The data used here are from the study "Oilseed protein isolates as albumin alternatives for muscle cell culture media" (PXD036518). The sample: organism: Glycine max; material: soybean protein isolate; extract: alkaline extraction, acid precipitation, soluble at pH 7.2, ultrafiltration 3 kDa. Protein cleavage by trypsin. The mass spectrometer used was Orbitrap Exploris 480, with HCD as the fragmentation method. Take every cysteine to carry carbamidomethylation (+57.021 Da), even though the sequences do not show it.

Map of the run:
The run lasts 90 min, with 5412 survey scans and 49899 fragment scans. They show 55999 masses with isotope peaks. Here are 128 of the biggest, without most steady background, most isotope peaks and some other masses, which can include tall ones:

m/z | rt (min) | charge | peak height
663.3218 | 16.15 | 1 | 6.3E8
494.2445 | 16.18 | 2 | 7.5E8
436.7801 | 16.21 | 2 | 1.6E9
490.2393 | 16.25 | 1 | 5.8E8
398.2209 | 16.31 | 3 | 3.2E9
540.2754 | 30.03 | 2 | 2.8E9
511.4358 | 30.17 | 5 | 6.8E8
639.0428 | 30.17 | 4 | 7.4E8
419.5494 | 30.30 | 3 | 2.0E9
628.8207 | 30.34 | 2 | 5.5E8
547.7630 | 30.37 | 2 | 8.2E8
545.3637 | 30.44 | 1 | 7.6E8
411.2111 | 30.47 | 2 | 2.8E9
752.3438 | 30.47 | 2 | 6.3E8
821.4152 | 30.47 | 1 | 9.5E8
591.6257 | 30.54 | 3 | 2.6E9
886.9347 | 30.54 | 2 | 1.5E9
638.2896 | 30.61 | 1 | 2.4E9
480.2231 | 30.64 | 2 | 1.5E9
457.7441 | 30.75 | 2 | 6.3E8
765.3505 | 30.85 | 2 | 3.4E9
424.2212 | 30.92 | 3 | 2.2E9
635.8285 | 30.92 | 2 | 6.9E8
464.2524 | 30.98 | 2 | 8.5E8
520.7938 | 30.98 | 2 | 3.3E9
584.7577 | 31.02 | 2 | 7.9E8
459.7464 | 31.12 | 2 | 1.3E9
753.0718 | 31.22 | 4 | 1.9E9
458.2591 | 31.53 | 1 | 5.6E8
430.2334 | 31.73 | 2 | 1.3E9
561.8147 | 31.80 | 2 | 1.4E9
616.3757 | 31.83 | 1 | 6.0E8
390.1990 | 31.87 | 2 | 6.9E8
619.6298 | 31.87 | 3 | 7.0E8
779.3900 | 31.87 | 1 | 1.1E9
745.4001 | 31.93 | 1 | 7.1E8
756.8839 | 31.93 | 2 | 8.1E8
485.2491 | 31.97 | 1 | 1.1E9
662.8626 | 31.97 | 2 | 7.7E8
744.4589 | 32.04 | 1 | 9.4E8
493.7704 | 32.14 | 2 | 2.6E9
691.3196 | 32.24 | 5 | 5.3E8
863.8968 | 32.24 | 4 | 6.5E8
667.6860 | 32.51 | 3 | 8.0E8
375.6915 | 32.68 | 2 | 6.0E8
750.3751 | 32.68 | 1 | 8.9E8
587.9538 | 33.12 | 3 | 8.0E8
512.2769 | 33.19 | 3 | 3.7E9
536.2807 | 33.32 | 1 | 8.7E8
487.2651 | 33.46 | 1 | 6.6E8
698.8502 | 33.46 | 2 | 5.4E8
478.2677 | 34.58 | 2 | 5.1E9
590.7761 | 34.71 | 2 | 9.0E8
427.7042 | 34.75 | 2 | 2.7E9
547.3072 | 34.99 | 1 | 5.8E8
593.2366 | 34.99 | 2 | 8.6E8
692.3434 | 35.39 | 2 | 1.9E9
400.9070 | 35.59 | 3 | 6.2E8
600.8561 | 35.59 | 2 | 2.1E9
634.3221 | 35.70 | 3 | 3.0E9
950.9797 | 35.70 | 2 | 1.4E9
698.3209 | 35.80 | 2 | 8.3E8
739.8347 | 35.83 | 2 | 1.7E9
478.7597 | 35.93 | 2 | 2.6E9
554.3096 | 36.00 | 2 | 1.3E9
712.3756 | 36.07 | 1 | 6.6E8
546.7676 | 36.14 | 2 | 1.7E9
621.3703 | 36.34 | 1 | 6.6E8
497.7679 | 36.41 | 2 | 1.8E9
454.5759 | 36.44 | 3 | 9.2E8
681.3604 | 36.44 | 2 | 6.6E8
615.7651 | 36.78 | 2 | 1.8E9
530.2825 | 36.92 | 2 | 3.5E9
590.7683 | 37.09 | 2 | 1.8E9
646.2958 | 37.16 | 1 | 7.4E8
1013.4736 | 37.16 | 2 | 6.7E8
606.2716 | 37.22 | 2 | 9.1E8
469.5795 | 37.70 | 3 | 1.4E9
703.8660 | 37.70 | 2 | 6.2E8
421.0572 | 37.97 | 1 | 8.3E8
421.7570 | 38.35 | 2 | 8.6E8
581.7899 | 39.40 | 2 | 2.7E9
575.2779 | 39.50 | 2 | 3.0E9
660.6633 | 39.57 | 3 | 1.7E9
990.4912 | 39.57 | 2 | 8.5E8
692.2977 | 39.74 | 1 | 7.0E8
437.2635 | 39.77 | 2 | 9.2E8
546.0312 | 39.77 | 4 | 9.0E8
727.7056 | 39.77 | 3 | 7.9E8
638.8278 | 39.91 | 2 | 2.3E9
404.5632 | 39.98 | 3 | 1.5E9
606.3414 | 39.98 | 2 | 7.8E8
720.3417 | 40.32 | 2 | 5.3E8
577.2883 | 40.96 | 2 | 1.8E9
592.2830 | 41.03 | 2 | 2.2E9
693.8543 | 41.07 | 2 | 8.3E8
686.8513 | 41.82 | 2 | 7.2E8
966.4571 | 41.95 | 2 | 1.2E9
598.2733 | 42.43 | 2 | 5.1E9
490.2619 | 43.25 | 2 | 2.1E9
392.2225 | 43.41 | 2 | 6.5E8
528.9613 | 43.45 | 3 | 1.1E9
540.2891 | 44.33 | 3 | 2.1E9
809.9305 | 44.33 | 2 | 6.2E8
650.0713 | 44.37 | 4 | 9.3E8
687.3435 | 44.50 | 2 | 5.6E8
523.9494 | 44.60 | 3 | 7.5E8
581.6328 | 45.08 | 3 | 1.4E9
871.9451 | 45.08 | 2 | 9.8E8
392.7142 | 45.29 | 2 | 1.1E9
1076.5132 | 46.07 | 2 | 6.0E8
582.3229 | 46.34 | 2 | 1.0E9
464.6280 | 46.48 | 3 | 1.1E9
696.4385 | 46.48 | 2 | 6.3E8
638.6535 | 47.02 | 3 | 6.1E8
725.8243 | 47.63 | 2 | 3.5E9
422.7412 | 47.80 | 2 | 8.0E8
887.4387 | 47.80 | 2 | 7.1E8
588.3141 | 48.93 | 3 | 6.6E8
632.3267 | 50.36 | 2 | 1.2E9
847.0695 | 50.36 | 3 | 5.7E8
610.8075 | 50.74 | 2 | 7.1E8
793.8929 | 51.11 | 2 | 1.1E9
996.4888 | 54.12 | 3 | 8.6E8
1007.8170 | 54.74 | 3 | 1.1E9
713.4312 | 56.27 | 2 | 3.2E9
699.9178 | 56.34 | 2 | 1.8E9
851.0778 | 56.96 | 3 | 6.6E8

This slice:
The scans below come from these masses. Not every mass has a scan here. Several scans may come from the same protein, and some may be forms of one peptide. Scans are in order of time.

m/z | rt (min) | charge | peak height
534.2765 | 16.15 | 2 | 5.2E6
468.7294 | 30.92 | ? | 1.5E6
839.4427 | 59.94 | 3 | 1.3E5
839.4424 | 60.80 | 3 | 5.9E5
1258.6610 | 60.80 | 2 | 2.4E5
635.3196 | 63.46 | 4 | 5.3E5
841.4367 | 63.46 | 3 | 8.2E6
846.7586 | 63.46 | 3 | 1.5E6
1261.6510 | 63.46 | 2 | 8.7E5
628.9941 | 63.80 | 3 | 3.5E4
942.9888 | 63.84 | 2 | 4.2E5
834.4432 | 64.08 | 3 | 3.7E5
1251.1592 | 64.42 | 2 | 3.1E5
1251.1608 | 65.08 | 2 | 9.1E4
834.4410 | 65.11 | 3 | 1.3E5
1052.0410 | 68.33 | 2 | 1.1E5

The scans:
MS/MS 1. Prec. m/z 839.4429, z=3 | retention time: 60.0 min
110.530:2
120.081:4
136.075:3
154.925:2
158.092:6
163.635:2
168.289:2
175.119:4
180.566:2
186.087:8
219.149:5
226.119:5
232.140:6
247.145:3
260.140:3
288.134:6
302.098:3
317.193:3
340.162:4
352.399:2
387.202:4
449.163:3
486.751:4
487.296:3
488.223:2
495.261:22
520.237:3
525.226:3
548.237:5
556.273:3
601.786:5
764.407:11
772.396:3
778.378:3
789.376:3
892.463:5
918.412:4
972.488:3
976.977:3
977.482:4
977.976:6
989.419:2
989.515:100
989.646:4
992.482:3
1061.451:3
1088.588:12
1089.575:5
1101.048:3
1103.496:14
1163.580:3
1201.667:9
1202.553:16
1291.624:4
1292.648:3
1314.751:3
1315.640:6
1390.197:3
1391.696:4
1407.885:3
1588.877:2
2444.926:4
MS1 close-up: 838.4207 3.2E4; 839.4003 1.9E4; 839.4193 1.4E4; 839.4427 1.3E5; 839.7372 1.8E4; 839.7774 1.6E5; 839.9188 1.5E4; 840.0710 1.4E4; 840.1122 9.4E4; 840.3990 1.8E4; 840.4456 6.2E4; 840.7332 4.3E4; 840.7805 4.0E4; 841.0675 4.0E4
Matched peaks: no assignments
Top hit: no peptide assigned

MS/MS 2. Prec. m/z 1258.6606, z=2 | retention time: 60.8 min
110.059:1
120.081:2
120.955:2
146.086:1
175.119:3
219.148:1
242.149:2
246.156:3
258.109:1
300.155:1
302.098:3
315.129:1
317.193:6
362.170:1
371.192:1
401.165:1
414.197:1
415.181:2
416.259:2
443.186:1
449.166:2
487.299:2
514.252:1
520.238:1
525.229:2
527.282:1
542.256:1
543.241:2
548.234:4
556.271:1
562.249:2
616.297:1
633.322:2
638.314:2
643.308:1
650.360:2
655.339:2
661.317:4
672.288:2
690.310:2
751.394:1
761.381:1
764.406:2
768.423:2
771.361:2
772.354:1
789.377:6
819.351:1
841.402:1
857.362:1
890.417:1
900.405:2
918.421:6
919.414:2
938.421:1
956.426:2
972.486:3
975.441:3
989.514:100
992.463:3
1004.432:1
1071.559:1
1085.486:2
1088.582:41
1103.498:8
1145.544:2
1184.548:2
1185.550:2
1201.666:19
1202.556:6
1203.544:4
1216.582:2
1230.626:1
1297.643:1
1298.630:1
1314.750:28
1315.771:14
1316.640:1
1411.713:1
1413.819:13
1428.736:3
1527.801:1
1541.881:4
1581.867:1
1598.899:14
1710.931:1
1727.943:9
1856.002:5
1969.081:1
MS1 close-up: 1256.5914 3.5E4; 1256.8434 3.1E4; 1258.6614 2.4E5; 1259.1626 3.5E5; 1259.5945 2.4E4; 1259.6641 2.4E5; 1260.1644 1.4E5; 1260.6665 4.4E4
Matched peaks: no assignments
Top hit: no confident match

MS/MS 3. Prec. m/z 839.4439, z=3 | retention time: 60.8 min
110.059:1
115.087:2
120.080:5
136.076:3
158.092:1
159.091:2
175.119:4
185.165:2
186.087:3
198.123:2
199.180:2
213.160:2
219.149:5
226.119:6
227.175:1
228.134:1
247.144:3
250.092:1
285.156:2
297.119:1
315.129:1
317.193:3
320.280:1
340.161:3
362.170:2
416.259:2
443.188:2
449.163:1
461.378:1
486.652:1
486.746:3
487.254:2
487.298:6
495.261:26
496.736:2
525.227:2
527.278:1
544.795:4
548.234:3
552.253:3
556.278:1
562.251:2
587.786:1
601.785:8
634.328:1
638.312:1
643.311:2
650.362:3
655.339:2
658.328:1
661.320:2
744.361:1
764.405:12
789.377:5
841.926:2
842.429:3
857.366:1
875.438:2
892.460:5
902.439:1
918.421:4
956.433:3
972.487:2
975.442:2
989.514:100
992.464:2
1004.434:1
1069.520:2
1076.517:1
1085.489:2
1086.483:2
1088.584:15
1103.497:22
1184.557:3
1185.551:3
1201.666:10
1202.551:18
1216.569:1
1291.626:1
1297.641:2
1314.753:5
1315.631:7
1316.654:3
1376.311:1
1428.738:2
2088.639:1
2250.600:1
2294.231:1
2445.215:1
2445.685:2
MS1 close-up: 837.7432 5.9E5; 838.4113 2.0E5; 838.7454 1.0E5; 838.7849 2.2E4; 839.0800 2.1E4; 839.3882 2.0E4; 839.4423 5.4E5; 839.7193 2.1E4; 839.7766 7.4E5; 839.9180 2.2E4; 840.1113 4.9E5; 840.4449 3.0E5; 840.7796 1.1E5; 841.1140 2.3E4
Matched peaks: no assignments
Top hit: none found

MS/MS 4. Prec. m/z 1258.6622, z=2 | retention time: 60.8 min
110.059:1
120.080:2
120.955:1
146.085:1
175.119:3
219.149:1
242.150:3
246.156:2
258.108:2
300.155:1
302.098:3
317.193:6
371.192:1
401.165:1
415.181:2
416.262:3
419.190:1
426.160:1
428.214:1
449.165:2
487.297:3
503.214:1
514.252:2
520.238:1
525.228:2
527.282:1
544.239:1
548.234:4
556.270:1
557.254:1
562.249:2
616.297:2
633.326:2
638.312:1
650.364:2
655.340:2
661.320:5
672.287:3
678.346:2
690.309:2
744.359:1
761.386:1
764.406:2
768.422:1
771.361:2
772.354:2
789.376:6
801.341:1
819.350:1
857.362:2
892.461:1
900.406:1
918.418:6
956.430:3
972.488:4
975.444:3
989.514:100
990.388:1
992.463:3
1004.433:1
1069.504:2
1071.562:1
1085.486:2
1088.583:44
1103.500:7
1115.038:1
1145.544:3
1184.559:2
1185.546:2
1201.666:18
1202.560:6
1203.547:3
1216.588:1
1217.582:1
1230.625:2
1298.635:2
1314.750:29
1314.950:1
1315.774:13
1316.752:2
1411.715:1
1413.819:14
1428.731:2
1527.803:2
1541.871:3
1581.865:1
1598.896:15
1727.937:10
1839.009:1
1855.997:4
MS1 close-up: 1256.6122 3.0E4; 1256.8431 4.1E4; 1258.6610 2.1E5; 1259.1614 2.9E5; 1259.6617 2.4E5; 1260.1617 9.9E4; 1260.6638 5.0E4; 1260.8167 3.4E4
Matched peaks: no assignments
Top hit: none found

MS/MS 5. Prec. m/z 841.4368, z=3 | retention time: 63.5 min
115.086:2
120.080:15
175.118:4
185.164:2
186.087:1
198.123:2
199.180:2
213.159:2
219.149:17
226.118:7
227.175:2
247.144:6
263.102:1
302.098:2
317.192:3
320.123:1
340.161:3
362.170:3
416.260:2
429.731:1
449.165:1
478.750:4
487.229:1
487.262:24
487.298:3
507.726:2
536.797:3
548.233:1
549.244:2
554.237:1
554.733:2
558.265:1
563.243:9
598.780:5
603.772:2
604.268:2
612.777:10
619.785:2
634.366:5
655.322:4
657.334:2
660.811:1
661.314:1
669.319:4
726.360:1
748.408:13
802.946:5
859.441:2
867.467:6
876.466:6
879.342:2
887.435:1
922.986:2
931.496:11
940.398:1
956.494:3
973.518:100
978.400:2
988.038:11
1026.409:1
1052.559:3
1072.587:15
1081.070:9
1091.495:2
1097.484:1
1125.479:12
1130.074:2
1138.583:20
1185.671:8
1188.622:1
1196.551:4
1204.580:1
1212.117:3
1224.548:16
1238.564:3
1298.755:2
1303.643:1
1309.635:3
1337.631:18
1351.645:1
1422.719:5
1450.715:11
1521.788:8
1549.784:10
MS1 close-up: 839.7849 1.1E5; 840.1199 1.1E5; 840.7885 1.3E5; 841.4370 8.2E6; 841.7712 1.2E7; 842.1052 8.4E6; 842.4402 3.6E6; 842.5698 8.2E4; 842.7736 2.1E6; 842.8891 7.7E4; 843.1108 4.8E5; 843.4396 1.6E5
Matched peaks: [(973.518, "y9"), (487.262, "y9++"), (1138.583, "y21++"), (1337.631, "b12"), (219.149, "a2"), (1224.548, "b11"), (1072.587, "y10"), (120.080, "imm F"), (748.408, "y7"), (1125.479, "b10"), (988.038, "y18++"), (931.496, "y17++"), (1450.715, "b13"), (1549.784, "b14"), (1081.070, "y20++"), (1185.671, "y11"), (1521.788, "a14"), (226.118, "internal PQ"), (876.466, "y8"), (867.467, "y16++"), (247.144, "b2"), (1422.719, "a13"), (634.366, "y6"), (478.750, "y9-NH3++"), (175.118, "y1"), (1196.551, "a11"), (536.797, "y10++"), (1212.117, "y22++"), (317.192, "y3"), (956.494, "y9-NH3"), (487.298, "y5"), (362.170, "b3"), (1052.559, "y19++"), (1309.635, "a12"), (340.161, "internal PQN"), (859.441, "y8-NH3"), (302.098, "internal DGE"), (1298.755, "y12"), (198.123, "internal PQ-CO"), (227.175, "internal LI"), (416.260, "y4"), (1130.074, "y21-NH3++"), (185.164, "internal VL-CO"), (213.159, "internal VL"), (922.986, "y17-NH3++"), (657.334, "internal PQNFAV"), (199.180, "internal LI-CO"), (548.233, "b5"), (263.102, "internal FD"), (1097.484, "a10"), (661.314, "b6"), (940.398, "b8"), (487.229, "internal PQNF"), (449.165, "internal FDGE"), (186.087, "internal GQ"), (558.265, "internal PQNFA"), (320.123, "internal FDG")]
Top hit: VFDGELQEGQVLIVPQNFAVAAR with a sodium ion in place of a proton (+21.982 Da); the site is not settled
Posterior probability: 90%
Source protein: Glycinin G3 (GY3, P11828)

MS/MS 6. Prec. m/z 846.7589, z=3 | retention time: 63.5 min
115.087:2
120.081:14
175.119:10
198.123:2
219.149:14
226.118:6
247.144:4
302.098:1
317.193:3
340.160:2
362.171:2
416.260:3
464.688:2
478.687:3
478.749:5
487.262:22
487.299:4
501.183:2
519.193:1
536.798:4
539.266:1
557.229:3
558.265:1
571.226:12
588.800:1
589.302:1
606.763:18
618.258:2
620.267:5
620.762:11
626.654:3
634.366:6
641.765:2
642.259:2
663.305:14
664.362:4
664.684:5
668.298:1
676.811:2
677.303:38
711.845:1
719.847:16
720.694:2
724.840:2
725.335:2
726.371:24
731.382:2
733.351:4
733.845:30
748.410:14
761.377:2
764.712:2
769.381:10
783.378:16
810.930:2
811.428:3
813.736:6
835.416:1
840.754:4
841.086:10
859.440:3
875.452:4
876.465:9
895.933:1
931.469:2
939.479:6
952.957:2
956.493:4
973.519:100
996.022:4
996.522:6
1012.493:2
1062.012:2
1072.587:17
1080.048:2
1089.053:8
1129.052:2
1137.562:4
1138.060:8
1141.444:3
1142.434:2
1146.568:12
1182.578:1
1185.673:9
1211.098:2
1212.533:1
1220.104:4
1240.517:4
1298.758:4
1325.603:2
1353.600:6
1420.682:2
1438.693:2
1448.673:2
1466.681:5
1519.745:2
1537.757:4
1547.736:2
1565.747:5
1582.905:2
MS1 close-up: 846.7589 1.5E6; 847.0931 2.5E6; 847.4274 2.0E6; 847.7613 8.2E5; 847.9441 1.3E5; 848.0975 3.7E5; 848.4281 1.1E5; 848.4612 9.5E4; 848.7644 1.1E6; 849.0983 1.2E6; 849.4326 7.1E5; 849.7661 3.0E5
Compared with scan 5, the neutral mass is about 15.97 Da heavier. The peaks in common include scan 5's y7, y8, y9, y9++, y10, y10++, y11 and y12. Moved by the same mass: that scan's b10 to 1141.444, b11 to 1240.517, b12 to 1353.600, b13 to 1466.681, b14 to 1565.747.
Matched peaks: [(973.519, "y9"), (726.371, "y20+++"), (487.262, "y9++"), (1072.587, "y10"), (219.149, "a2"), (748.410, "y7"), (120.081, "imm F"), (1146.568, "y21++"), (841.086, "precursor-NH3+++"), (175.119, "y1"), (876.465, "y8"), (1185.673, "y11"), (1138.060, "y21-NH3++"), (1089.053, "y20++"), (813.736, "y22+++"), (634.366, "y6"), (226.118, "internal PQ"), (939.479, "y17++"), (1353.600, "b12"), (996.522, "y18++ 13C"), (478.749, "y9-NH3++"), (1466.681, "b13"), (1565.747, "b14"), (875.452, "y16++"), (996.022, "y18++"), (1298.758, "y12"), (487.299, "y5"), (247.144, "b2"), (1137.562, "y21-H2O++"), (1220.104, "y22++"), (840.754, "precursor-H2O+++"), (1537.757, "a14"), (1240.517, "b11"), (536.798, "y10++"), (956.493, "y9-NH3"), (1141.444, "b10"), (317.193, "y3"), (859.440, "y8-NH3"), (416.260, "y4"), (731.382, "y7-NH3"), (764.712, "y21+++"), (1438.693, "a13"), (340.160, "internal PQN"), (1211.098, "y22-H2O++"), (198.123, "internal PQ-CO"), (1325.603, "a12"), (1582.905, "y15"), (1448.673, "b13-H2O"), (362.171, "b3"), (1547.736, "b14-H2O"), (1080.048, "y20-H2O++"), (302.098, "internal DGE"), (558.265, "internal PQNFA")]
Top hit: VFDGELQEGQVLIVPQNFAVAAR, carrying a calcium ion in place of two protons (+37.947 Da) at an undetermined site
Posterior probability: 90%
Source protein: Glycinin G3 (GY3, P11828)

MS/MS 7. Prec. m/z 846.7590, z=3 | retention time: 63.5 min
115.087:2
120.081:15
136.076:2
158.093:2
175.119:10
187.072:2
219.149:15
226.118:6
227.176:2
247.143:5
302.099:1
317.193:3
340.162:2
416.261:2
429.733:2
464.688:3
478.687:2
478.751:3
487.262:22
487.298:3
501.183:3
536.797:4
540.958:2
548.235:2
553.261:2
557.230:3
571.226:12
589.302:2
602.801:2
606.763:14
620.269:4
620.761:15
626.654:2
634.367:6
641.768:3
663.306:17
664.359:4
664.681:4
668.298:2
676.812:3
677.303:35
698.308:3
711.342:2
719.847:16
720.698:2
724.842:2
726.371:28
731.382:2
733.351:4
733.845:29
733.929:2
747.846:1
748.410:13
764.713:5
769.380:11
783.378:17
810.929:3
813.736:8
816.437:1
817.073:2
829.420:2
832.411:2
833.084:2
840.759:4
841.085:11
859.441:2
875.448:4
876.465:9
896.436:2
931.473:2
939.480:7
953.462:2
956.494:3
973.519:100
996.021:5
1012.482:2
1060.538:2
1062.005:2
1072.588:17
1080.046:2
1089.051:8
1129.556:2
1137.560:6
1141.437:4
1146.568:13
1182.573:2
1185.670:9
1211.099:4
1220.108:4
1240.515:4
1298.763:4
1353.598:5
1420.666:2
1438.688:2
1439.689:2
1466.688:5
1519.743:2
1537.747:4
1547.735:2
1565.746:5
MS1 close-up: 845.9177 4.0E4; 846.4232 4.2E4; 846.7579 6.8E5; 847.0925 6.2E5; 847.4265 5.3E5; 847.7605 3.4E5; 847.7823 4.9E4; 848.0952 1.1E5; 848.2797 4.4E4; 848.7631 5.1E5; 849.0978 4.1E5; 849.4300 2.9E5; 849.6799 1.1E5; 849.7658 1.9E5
Same precursor as scan 6 and at about the same time. Shared peaks include that scan's y17++, y18++, y20++, y20+++, y21++, y21+++, y22++ and y22+++.
Matched peaks: [(973.519, "y9"), (726.371, "y20+++"), (487.262, "y9++"), (1072.588, "y10"), (120.081, "imm F"), (219.149, "a2"), (1146.568, "y21++"), (748.410, "y7"), (841.085, "precursor-NH3+++"), (175.119, "y1"), (1185.670, "y11"), (876.465, "y8"), (813.736, "y22+++"), (1089.051, "y20++"), (939.480, "y17++"), (226.118, "internal PQ"), (634.367, "y6"), (1137.560, "y21-H2O++"), (1353.598, "b12"), (1565.746, "b14"), (996.021, "y18++"), (1466.688, "b13"), (247.143, "b2"), (764.713, "y21+++"), (1220.108, "y22++"), (1240.515, "b11"), (840.759, "precursor-H2O+++"), (536.797, "y10++"), (875.448, "y16++"), (1141.437, "b10"), (1298.763, "y12"), (1537.747, "a14"), (1211.099, "y22-H2O++"), (478.751, "y9-NH3++"), (956.494, "y9-NH3"), (487.298, "y5"), (317.193, "y3"), (1439.689, "a13 13C"), (416.261, "y4"), (859.441, "y8-NH3"), (1060.538, "y19++"), (1438.688, "a13"), (340.162, "internal PQN"), (158.093, "y1-NH3"), (227.176, "internal LI"), (548.235, "b5"), (187.072, "internal GE"), (731.382, "y7-NH3"), (1547.735, "b14-H2O"), (1080.046, "y20-H2O++"), (302.099, "internal DGE")]
Top hit: VFDGELQEGQVLIVPQNFAVAAR with a calcium ion in place of two protons (+37.947 Da) (unlocalised)
Posterior probability: 90%
Source protein: Glycinin G3 (GY3, P11828)

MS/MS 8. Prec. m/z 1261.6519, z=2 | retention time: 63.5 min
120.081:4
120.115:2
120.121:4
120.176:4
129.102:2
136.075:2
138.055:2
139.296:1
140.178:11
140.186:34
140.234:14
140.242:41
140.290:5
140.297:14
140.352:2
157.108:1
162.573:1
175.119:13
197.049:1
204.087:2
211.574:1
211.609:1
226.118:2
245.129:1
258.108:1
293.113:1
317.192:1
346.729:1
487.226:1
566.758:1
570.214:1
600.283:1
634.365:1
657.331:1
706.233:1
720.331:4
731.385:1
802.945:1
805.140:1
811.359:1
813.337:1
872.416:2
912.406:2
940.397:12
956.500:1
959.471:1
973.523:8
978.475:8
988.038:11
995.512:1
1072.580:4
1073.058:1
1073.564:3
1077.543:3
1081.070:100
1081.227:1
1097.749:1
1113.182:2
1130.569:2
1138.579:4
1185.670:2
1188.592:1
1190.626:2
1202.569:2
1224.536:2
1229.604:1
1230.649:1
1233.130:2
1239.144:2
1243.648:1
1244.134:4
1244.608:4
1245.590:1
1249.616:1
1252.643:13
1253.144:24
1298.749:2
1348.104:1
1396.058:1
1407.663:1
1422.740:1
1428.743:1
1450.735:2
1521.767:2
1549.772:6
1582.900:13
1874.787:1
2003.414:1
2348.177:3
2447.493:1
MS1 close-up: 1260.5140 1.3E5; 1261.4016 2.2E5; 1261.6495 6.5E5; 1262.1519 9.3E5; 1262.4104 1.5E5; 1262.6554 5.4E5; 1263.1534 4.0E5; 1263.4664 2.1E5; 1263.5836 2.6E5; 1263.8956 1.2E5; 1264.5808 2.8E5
Same neutral mass as scan 5, in a different charge state and at about the same time. A modification may sit on another residue here, which would move the fragments between the two sites. Recurring here: that scan's y1, y3, y6, y9, y10, y11, y12 and y21++.
Matched peaks: [(1253.144, "precursor-NH3++"), (1252.643, "precursor-H2O++"), (1582.900, "y15"), (175.119, "y1"), (940.397, "b8"), (973.523, "y9"), (1549.772, "b14"), (1072.580, "y10"), (1138.579, "y21++"), (120.081, "imm F"), (2348.177, "b22"), (912.406, "a8"), (1298.749, "y12"), (1185.670, "y11"), (1224.536, "b11"), (634.365, "y6"), (811.359, "b7"), (317.192, "y3"), (731.385, "y7-NH3"), (657.331, "internal PQNFAV"), (570.214, "b5"), (956.500, "y9-NH3"), (157.108, "y1-H2O"), (487.226, "internal PQNF")]
Top hit: VFDGELQEGQVLIVPQNFAVAAR + a sodium ion in place of a proton (+21.982 Da) (site open)
Posterior probability: 90%
Source protein: Glycinin G3 (GY3, P11828)

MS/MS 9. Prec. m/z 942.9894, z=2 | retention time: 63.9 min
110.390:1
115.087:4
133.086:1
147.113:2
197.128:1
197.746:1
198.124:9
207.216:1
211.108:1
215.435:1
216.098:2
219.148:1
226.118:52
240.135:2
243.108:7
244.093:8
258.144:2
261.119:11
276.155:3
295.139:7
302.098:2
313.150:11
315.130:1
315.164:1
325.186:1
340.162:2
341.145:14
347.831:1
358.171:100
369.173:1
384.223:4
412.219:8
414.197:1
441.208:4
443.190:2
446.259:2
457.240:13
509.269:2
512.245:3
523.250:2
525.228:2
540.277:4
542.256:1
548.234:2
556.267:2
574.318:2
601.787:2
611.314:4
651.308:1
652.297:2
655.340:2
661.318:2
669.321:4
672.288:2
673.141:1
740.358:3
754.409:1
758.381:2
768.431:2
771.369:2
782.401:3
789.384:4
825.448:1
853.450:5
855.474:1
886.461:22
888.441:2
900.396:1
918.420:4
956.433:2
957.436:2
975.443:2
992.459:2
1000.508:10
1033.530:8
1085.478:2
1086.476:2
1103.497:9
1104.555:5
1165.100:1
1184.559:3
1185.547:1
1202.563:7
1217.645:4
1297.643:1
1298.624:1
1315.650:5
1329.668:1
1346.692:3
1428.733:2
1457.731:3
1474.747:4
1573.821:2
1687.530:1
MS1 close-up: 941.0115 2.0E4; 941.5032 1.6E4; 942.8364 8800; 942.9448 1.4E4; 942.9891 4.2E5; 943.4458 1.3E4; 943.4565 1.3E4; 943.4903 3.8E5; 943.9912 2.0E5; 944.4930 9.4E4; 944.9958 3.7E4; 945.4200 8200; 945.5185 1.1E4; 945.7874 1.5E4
Matched peaks: [(358.171, "y3"), (226.118, "internal PQ"), (341.145, "y3-NH3"), (457.240, "y4"), (261.119, "y2"), (198.124, "internal PQ-CO"), (1103.497, "b10"), (244.093, "y2-NH3"), (1202.563, "b11"), (243.108, "y2-H2O"), (1315.650, "b12"), (789.384, "b7"), (918.420, "b8"), (1184.559, "b11-H2O"), (548.234, "b5"), (1086.476, "b10-NH3"), (975.443, "b9"), (661.318, "b6"), (340.162, "y3-H2O"), (957.436, "b9-H2O"), (302.098, "internal DGE"), (1428.733, "b13"), (443.190, "internal QEGQ"), (771.369, "b7-H2O"), (1085.478, "b10-H2O"), (197.128, "internal VP"), (315.130, "internal QEG"), (414.197, "internal EGQV"), (1185.547, "b11-NH3"), (219.148, "a2"), (1297.643, "b12-H2O"), (1298.624, "b12-NH3"), (325.186, "internal VPQ")]
Top hit: VFDGELQEGQVLIVPQN
Posterior probability: 99%
Source protein: Glycinin G3 (GY3, P11828)

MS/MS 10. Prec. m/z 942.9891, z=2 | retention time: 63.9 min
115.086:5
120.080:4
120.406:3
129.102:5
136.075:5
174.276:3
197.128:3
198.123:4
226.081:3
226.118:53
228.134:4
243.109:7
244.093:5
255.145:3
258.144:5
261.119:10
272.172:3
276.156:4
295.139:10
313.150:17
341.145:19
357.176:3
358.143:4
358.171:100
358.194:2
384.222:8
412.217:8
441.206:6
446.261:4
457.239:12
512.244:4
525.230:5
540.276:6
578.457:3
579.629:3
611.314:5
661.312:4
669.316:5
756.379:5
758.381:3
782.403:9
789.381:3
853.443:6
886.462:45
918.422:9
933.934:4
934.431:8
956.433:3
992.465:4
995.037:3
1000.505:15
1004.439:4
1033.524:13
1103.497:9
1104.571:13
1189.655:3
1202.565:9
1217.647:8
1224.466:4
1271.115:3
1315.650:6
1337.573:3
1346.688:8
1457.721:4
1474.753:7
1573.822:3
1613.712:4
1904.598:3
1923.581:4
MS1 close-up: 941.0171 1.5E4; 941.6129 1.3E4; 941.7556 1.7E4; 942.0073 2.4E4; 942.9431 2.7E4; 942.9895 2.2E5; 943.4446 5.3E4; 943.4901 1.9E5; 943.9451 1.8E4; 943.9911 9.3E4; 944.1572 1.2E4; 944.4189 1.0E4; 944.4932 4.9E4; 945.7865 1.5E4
Same precursor as scan 9 and at about the same time. Shared peaks include scan 9's b7, b8, b10, b11, b12, y2, y3 and y4.
Matched peaks: [(358.171, "y3"), (341.145, "y3-NH3"), (457.239, "y4"), (261.119, "y2"), (1202.565, "b11"), (1103.497, "b10"), (918.422, "b8"), (243.109, "y2-H2O"), (1315.650, "b12"), (244.093, "y2-NH3"), (661.312, "b6"), (120.080, "imm F"), (789.381, "b7")]
Top hit: VFDGELQEGQVLIVPQN
Posterior probability: 99%
Source protein: Glycinin G3 (GY3, P11828)

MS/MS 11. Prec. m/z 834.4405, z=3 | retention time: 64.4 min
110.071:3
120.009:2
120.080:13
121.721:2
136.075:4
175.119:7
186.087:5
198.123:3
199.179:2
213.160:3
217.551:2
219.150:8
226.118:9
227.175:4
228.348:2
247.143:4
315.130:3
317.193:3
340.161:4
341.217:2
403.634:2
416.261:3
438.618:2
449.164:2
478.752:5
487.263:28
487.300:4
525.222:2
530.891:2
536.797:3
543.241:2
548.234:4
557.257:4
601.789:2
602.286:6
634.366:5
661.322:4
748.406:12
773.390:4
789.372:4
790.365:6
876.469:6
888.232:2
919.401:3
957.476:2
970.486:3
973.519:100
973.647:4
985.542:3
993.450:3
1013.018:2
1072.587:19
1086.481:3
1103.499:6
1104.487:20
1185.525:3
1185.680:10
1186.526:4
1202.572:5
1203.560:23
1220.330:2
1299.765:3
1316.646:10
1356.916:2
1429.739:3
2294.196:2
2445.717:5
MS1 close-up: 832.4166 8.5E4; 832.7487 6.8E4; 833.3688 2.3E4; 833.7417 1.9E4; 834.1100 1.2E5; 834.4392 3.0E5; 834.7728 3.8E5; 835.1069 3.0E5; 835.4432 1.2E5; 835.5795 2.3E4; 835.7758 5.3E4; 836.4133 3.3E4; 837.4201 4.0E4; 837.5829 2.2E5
Against scan 5, this peptide measures about 20.99 Da lighter. Shared peaks include that scan's y6, y7, y8, y9, y9++, y10, y10++ and y11. Shifted by that mass: that scan's b8 to 919.401, b10 to 1104.487, b11 to 1203.560, b12 to 1316.646.
Matched peaks: [(973.519, "y9"), (487.263, "y9++"), (1203.560, "b11"), (1104.487, "b10"), (1072.587, "y10"), (120.080, "imm F"), (748.406, "y7"), (1316.646, "b12"), (1185.680, "y11"), (226.118, "internal PQ"), (219.150, "a2"), (175.119, "y1"), (876.469, "y8"), (790.365, "b7"), (634.366, "y6"), (478.752, "y9-NH3++"), (186.087, "internal GQ"), (247.143, "b2"), (661.322, "b6"), (548.234, "b5"), (487.300, "y5"), (1186.526, "b11-NH3"), (340.161, "internal PQN"), (227.175, "internal LI"), (317.193, "y3"), (315.130, "internal EGQ"), (919.401, "b8"), (416.261, "y4"), (536.797, "y10++"), (198.123, "internal PQ-CO"), (213.160, "internal VL"), (1086.481, "b10-H2O"), (449.164, "internal FDGE"), (199.179, "internal LI-CO"), (341.217, "internal QVL")]
Top hit: VFDGELQ[+0.9840]EGQVLIVPQNFAVAAR
Posterior probability: 95%
Source protein: Glycinin G3 (GY3, P11828)

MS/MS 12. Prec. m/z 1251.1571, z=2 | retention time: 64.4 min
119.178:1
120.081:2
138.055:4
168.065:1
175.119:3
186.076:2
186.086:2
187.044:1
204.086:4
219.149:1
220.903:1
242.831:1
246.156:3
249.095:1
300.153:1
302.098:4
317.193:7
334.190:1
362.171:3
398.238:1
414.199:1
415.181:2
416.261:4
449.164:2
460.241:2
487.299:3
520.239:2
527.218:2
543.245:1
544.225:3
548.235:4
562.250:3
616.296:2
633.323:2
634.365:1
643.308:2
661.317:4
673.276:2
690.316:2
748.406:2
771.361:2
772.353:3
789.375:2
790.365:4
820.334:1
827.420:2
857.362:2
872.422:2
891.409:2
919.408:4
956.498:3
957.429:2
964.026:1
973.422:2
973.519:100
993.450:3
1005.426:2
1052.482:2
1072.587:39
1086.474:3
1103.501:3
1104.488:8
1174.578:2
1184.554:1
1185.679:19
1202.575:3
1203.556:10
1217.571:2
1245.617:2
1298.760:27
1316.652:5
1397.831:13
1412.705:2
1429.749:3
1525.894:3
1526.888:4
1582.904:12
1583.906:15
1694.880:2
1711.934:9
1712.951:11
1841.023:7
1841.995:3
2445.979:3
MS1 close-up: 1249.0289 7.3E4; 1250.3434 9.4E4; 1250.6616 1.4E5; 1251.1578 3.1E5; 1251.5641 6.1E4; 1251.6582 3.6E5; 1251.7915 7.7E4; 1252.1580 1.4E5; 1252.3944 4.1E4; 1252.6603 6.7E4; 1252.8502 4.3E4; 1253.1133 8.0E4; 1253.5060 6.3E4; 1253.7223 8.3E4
Same neutral mass as scan 11, at another charge and at about the same time. Recurring here: that scan's y3, y4, y5, y6, y7, y9, y10 and y11.
Matched peaks: [(973.519, "y9"), (1072.587, "y10"), (1298.760, "y12"), (1185.679, "y11"), (1583.906, "y15 13C"), (1397.831, "y13"), (1582.904, "y15"), (1712.951, "y16 13C"), (1203.556, "b11"), (1711.934, "y16"), (1104.488, "b10"), (1841.023, "y17"), (317.193, "y3"), (1316.652, "b12"), (548.235, "b5"), (919.408, "b8"), (661.317, "b6"), (416.261, "y4"), (302.098, "internal DGE"), (790.365, "b7"), (1526.888, "y14 13C"), (772.353, "b7-H2O"), (175.119, "y1"), (246.156, "y2"), (487.299, "y5"), (956.498, "y9-NH3"), (1086.474, "b10-H2O"), (362.171, "b3"), (1525.894, "y14"), (415.181, "internal DGEL"), (1412.705, "b13-NH3"), (748.406, "y7"), (449.164, "internal FDGE"), (120.081, "imm F"), (643.308, "b6-H2O"), (520.239, "a5"), (891.409, "a8"), (633.323, "a6"), (186.086, "internal GQ"), (219.149, "a2"), (634.365, "y6"), (414.199, "internal EGQV"), (300.153, "internal GEL"), (398.238, "internal GQVL")]
Top hit: VFDGELQ[+0.9840]EGQVLIVPQNFAVAAR
Posterior probability: 75%
Other candidates: VFDGELQEGQ[+0.9840]VLIVPQNFAVAAR (15%); VFDGELQEGQVLIVPQNFAVAAR with an M+1 precursor (5%)
Source protein: Glycinin G3 (GY3, P11828)

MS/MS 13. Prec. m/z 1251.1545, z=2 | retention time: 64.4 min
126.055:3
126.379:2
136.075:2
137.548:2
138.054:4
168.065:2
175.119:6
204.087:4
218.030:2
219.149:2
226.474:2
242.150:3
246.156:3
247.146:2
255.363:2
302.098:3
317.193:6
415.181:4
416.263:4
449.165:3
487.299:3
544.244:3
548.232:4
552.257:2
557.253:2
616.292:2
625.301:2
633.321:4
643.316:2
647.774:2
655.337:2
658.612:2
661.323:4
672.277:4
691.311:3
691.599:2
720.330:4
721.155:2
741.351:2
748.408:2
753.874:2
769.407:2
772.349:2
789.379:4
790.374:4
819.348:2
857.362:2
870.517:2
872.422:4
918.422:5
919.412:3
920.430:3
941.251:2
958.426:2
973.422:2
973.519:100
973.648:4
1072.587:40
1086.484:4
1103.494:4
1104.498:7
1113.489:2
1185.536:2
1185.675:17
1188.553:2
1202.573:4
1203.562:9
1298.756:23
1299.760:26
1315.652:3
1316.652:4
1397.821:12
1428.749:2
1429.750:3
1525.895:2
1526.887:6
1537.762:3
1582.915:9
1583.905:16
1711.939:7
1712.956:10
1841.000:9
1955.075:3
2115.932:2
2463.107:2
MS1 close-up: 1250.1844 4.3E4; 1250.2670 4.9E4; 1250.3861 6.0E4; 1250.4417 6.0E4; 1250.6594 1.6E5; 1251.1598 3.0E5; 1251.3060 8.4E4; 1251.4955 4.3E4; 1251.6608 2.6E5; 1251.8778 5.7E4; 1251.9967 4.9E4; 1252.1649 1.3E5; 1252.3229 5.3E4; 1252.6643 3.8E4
The same neutral mass as scan 11, at another charge and at about the same time. A modification may sit on another residue here, which would move the fragments between the two sites. Recurring here: that scan's y1, y3, y4, y5, y7, y9, y10 and y11.
Matched peaks: [(973.519, "y9"), (1072.587, "y10"), (1299.760, "y12 13C"), (1298.756, "y12"), (1185.675, "y11"), (1583.905, "y15"), (1397.821, "y13"), (1712.956, "y16"), (1841.000, "y17"), (1203.562, "b11"), (1104.498, "b10"), (317.193, "y3"), (175.119, "y1"), (1526.887, "y14"), (918.422, "b8"), (1316.652, "b12"), (661.323, "b6"), (633.321, "a6"), (789.379, "b7"), (1086.484, "b10-H2O"), (415.181, "internal DGEL"), (548.232, "b5"), (416.263, "y4"), (449.165, "internal FDGE"), (242.150, "internal LQ"), (302.098, "internal DGE"), (246.156, "y2"), (487.299, "y5"), (772.349, "b7-NH3"), (1185.536, "b11-H2O"), (219.149, "a2"), (748.408, "y7"), (247.146, "b2"), (958.426, "b9-NH3"), (643.316, "b6-H2O")]
Top hit: VFDGELQEGQ[+0.9840]VLIVPQNFAVAAR
Posterior probability: 65%
Other candidates: VFDGELQEGQVLIVPQNFAVAAR with an M+1 precursor (20%); VFDGELQ[+0.9840]EGQVLIVPQNFAVAAR (10%)
Source protein: Glycinin G3 (GY3, P11828)

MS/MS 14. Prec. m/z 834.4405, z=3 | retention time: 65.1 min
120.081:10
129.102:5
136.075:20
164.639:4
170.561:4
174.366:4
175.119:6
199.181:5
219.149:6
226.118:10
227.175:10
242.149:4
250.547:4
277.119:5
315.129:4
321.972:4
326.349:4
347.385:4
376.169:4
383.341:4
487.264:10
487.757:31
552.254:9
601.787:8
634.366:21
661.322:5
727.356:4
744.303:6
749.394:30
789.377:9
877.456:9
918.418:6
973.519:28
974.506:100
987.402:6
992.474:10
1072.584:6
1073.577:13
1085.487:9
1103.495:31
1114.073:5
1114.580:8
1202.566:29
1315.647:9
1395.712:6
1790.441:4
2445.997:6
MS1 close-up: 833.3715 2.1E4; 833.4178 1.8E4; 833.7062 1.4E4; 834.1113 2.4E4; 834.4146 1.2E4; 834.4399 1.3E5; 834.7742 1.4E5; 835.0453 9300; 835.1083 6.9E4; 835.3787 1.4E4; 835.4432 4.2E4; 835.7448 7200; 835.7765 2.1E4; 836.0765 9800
Same precursor as scan 11. A modification may sit on another residue here, which would move the fragments between the two sites. Shared peaks include scan 11's b6, y1 and y6.
Matched peaks: [(974.506, "y9"), (487.757, "y9++"), (1103.495, "b10"), (749.394, "y7"), (1202.566, "b11"), (634.366, "y6"), (1073.577, "y10"), (120.081, "imm F"), (227.175, "internal LI"), (226.118, "internal PQ"), (1315.647, "b12"), (1085.487, "b10-H2O"), (789.377, "b7"), (877.456, "y8"), (175.119, "y1"), (219.149, "a2"), (918.418, "b8"), (661.322, "b6"), (199.181, "internal LI-CO"), (315.129, "internal QEG"), (242.149, "internal LQ")]
Top hit: VFDGELQEGQVLIVPQN[+0.9840]FAVAAR
Posterior probability: 99%
Source protein: Glycinin G3 (GY3, P11828)

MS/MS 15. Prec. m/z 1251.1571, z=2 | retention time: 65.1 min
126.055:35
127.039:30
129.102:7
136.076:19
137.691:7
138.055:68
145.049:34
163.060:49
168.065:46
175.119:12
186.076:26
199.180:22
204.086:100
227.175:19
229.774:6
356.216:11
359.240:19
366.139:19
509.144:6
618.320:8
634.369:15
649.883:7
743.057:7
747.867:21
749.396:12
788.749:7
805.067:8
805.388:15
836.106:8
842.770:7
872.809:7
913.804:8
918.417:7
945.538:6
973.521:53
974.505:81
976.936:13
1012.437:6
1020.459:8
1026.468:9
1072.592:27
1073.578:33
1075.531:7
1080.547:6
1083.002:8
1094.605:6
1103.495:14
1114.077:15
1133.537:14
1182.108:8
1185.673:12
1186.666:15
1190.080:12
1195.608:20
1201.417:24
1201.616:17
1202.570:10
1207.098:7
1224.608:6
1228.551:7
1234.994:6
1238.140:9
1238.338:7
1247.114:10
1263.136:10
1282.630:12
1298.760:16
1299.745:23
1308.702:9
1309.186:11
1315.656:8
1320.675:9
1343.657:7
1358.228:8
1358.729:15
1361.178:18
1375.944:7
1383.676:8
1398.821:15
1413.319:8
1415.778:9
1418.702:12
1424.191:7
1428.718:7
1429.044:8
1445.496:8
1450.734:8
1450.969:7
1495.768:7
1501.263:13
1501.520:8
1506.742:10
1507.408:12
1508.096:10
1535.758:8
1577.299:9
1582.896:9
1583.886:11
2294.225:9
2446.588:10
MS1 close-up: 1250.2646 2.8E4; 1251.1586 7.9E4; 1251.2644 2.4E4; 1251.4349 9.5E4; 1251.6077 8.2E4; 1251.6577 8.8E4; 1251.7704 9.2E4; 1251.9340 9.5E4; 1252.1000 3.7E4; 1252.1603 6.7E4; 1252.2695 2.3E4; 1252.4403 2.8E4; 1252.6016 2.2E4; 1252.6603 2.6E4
Same neutral mass as scan 14, at another charge and at about the same time. The peaks in common include scan 14's b10, b11, b12, y1, y6, y7, y9 and y10.
Matched peaks: [(974.505, "y9"), (1073.578, "y10"), (1299.745, "y12"), (1201.616, "y22++"), (1398.821, "y13"), (1186.666, "y11"), (634.369, "y6"), (1103.495, "b10"), (749.396, "y7"), (175.119, "y1"), (1583.886, "y15"), (1202.570, "b11"), (1315.656, "b12"), (1428.718, "b13"), (918.417, "b8")]
Top hit: VFDGELQEGQVLIVPQN[+0.9840]FAVAAR
Posterior probability: 90%
Source protein: Glycinin G3 (GY3, P11828)

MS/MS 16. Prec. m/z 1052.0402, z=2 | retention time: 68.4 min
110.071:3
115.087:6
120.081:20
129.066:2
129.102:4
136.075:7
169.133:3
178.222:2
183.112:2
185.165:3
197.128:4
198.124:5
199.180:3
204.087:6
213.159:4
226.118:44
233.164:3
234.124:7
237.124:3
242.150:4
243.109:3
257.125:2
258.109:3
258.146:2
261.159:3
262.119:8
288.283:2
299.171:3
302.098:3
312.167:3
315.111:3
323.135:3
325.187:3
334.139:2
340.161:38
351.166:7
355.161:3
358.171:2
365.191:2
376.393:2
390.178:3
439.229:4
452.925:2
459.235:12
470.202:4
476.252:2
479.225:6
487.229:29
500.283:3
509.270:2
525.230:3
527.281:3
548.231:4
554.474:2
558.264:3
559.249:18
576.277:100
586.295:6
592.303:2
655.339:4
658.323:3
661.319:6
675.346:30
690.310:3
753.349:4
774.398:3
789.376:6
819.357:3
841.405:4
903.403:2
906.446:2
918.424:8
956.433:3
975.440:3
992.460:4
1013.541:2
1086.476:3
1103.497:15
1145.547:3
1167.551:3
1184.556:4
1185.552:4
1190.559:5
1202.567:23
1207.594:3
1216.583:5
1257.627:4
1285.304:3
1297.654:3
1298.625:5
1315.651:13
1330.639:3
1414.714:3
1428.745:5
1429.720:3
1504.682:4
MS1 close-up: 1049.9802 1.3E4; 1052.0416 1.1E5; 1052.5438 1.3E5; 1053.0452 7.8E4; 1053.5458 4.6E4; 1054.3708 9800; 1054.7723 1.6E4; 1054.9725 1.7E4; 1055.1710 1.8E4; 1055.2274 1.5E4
Relative to scan 9, this peptide measures about 218.10 Da heavier. Shared peaks include that scan's b6, b7, b8, b9, b10, b11, b12 and b13. Shifted by that mass: that scan's y2 to 479.225 (y4 here), y3 to 576.277 (y5 here), y4 to 675.346 (y6 here).
Matched peaks: [(576.277, "y5"), (226.118, "internal PQ"), (340.161, "internal PQN"), (675.346, "y6"), (487.229, "internal PQNF"), (1202.567, "b11"), (120.081, "imm F"), (559.249, "y5-NH3"), (1103.497, "b10"), (1315.651, "b12"), (262.119, "internal NF"), (918.424, "b8"), (234.124, "internal NF-CO"), (351.166, "y3"), (789.376, "b7"), (661.319, "b6"), (479.225, "y4"), (198.124, "internal PQ-CO"), (1428.745, "b13"), (1298.625, "b12-NH3"), (439.229, "internal VPQN"), (213.159, "internal VL"), (1185.552, "b11-H2O 13C"), (548.231, "b5"), (1184.556, "b11-H2O"), (242.150, "internal LQ"), (197.128, "internal VP"), (243.109, "internal QN"), (975.440, "b9"), (1086.476, "b10-NH3"), (390.178, "internal QNF"), (302.098, "internal DGE"), (658.323, "y6-NH3"), (325.187, "internal VPQ"), (258.109, "internal QE"), (185.165, "internal VL-CO"), (169.133, "internal VP-CO"), (237.124, "y2"), (334.139, "y3-NH3")]
Top hit: VFDGELQEGQVLIVPQNFA
Posterior probability: 99%
Source protein: Glycinin G3 (GY3, P11828)

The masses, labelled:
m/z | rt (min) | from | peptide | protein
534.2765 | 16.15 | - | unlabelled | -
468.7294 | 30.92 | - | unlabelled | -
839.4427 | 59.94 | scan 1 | unlabelled | -
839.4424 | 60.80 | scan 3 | unlabelled | -
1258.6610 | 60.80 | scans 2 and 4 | unlabelled | -
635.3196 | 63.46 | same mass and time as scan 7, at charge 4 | VFDGELQEGQVLIVPQNFAVAAR, carrying a calcium ion in place of two protons (+37.947 Da) at an undetermined site | GY3
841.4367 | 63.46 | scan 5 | VFDGELQEGQVLIVPQNFAVAAR with a sodium ion in place of a proton (+21.982 Da); the site is not settled | GY3
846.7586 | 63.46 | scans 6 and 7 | VFDGELQEGQVLIVPQNFAVAAR and a calcium ion in place of two protons (+37.947 Da), position not fixed by the fragments | GY3
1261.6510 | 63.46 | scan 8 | VFDGELQEGQVLIVPQNFAVAAR with a sodium ion in place of a proton (+21.982 Da) (unlocalised) | GY3
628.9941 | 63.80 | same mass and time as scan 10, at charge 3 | VFDGELQEGQVLIVPQN | GY3
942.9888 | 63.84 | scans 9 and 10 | VFDGELQEGQVLIVPQN | GY3
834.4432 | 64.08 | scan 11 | VFDGELQ[+0.9840]EGQVLIVPQNFAVAAR | GY3
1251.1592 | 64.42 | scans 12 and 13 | VFDGELQ[+0.9840]EGQVLIVPQNFAVAAR (modification uncertain) | GY3
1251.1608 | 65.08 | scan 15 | VFDGELQEGQVLIVPQN[+0.9840]FAVAAR | GY3
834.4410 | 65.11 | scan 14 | VFDGELQEGQVLIVPQN[+0.9840]FAVAAR | GY3
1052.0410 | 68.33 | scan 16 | VFDGELQEGQVLIVPQNFA | GY3

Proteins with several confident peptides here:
- Scans 5, 6, 7, 8, 9, 10, 11, 12, 13, 14, 15 and 16: 3 peptides of Glycinin G3 (GY3, P11828). These scans cover residues 387-409 of its 481 residues.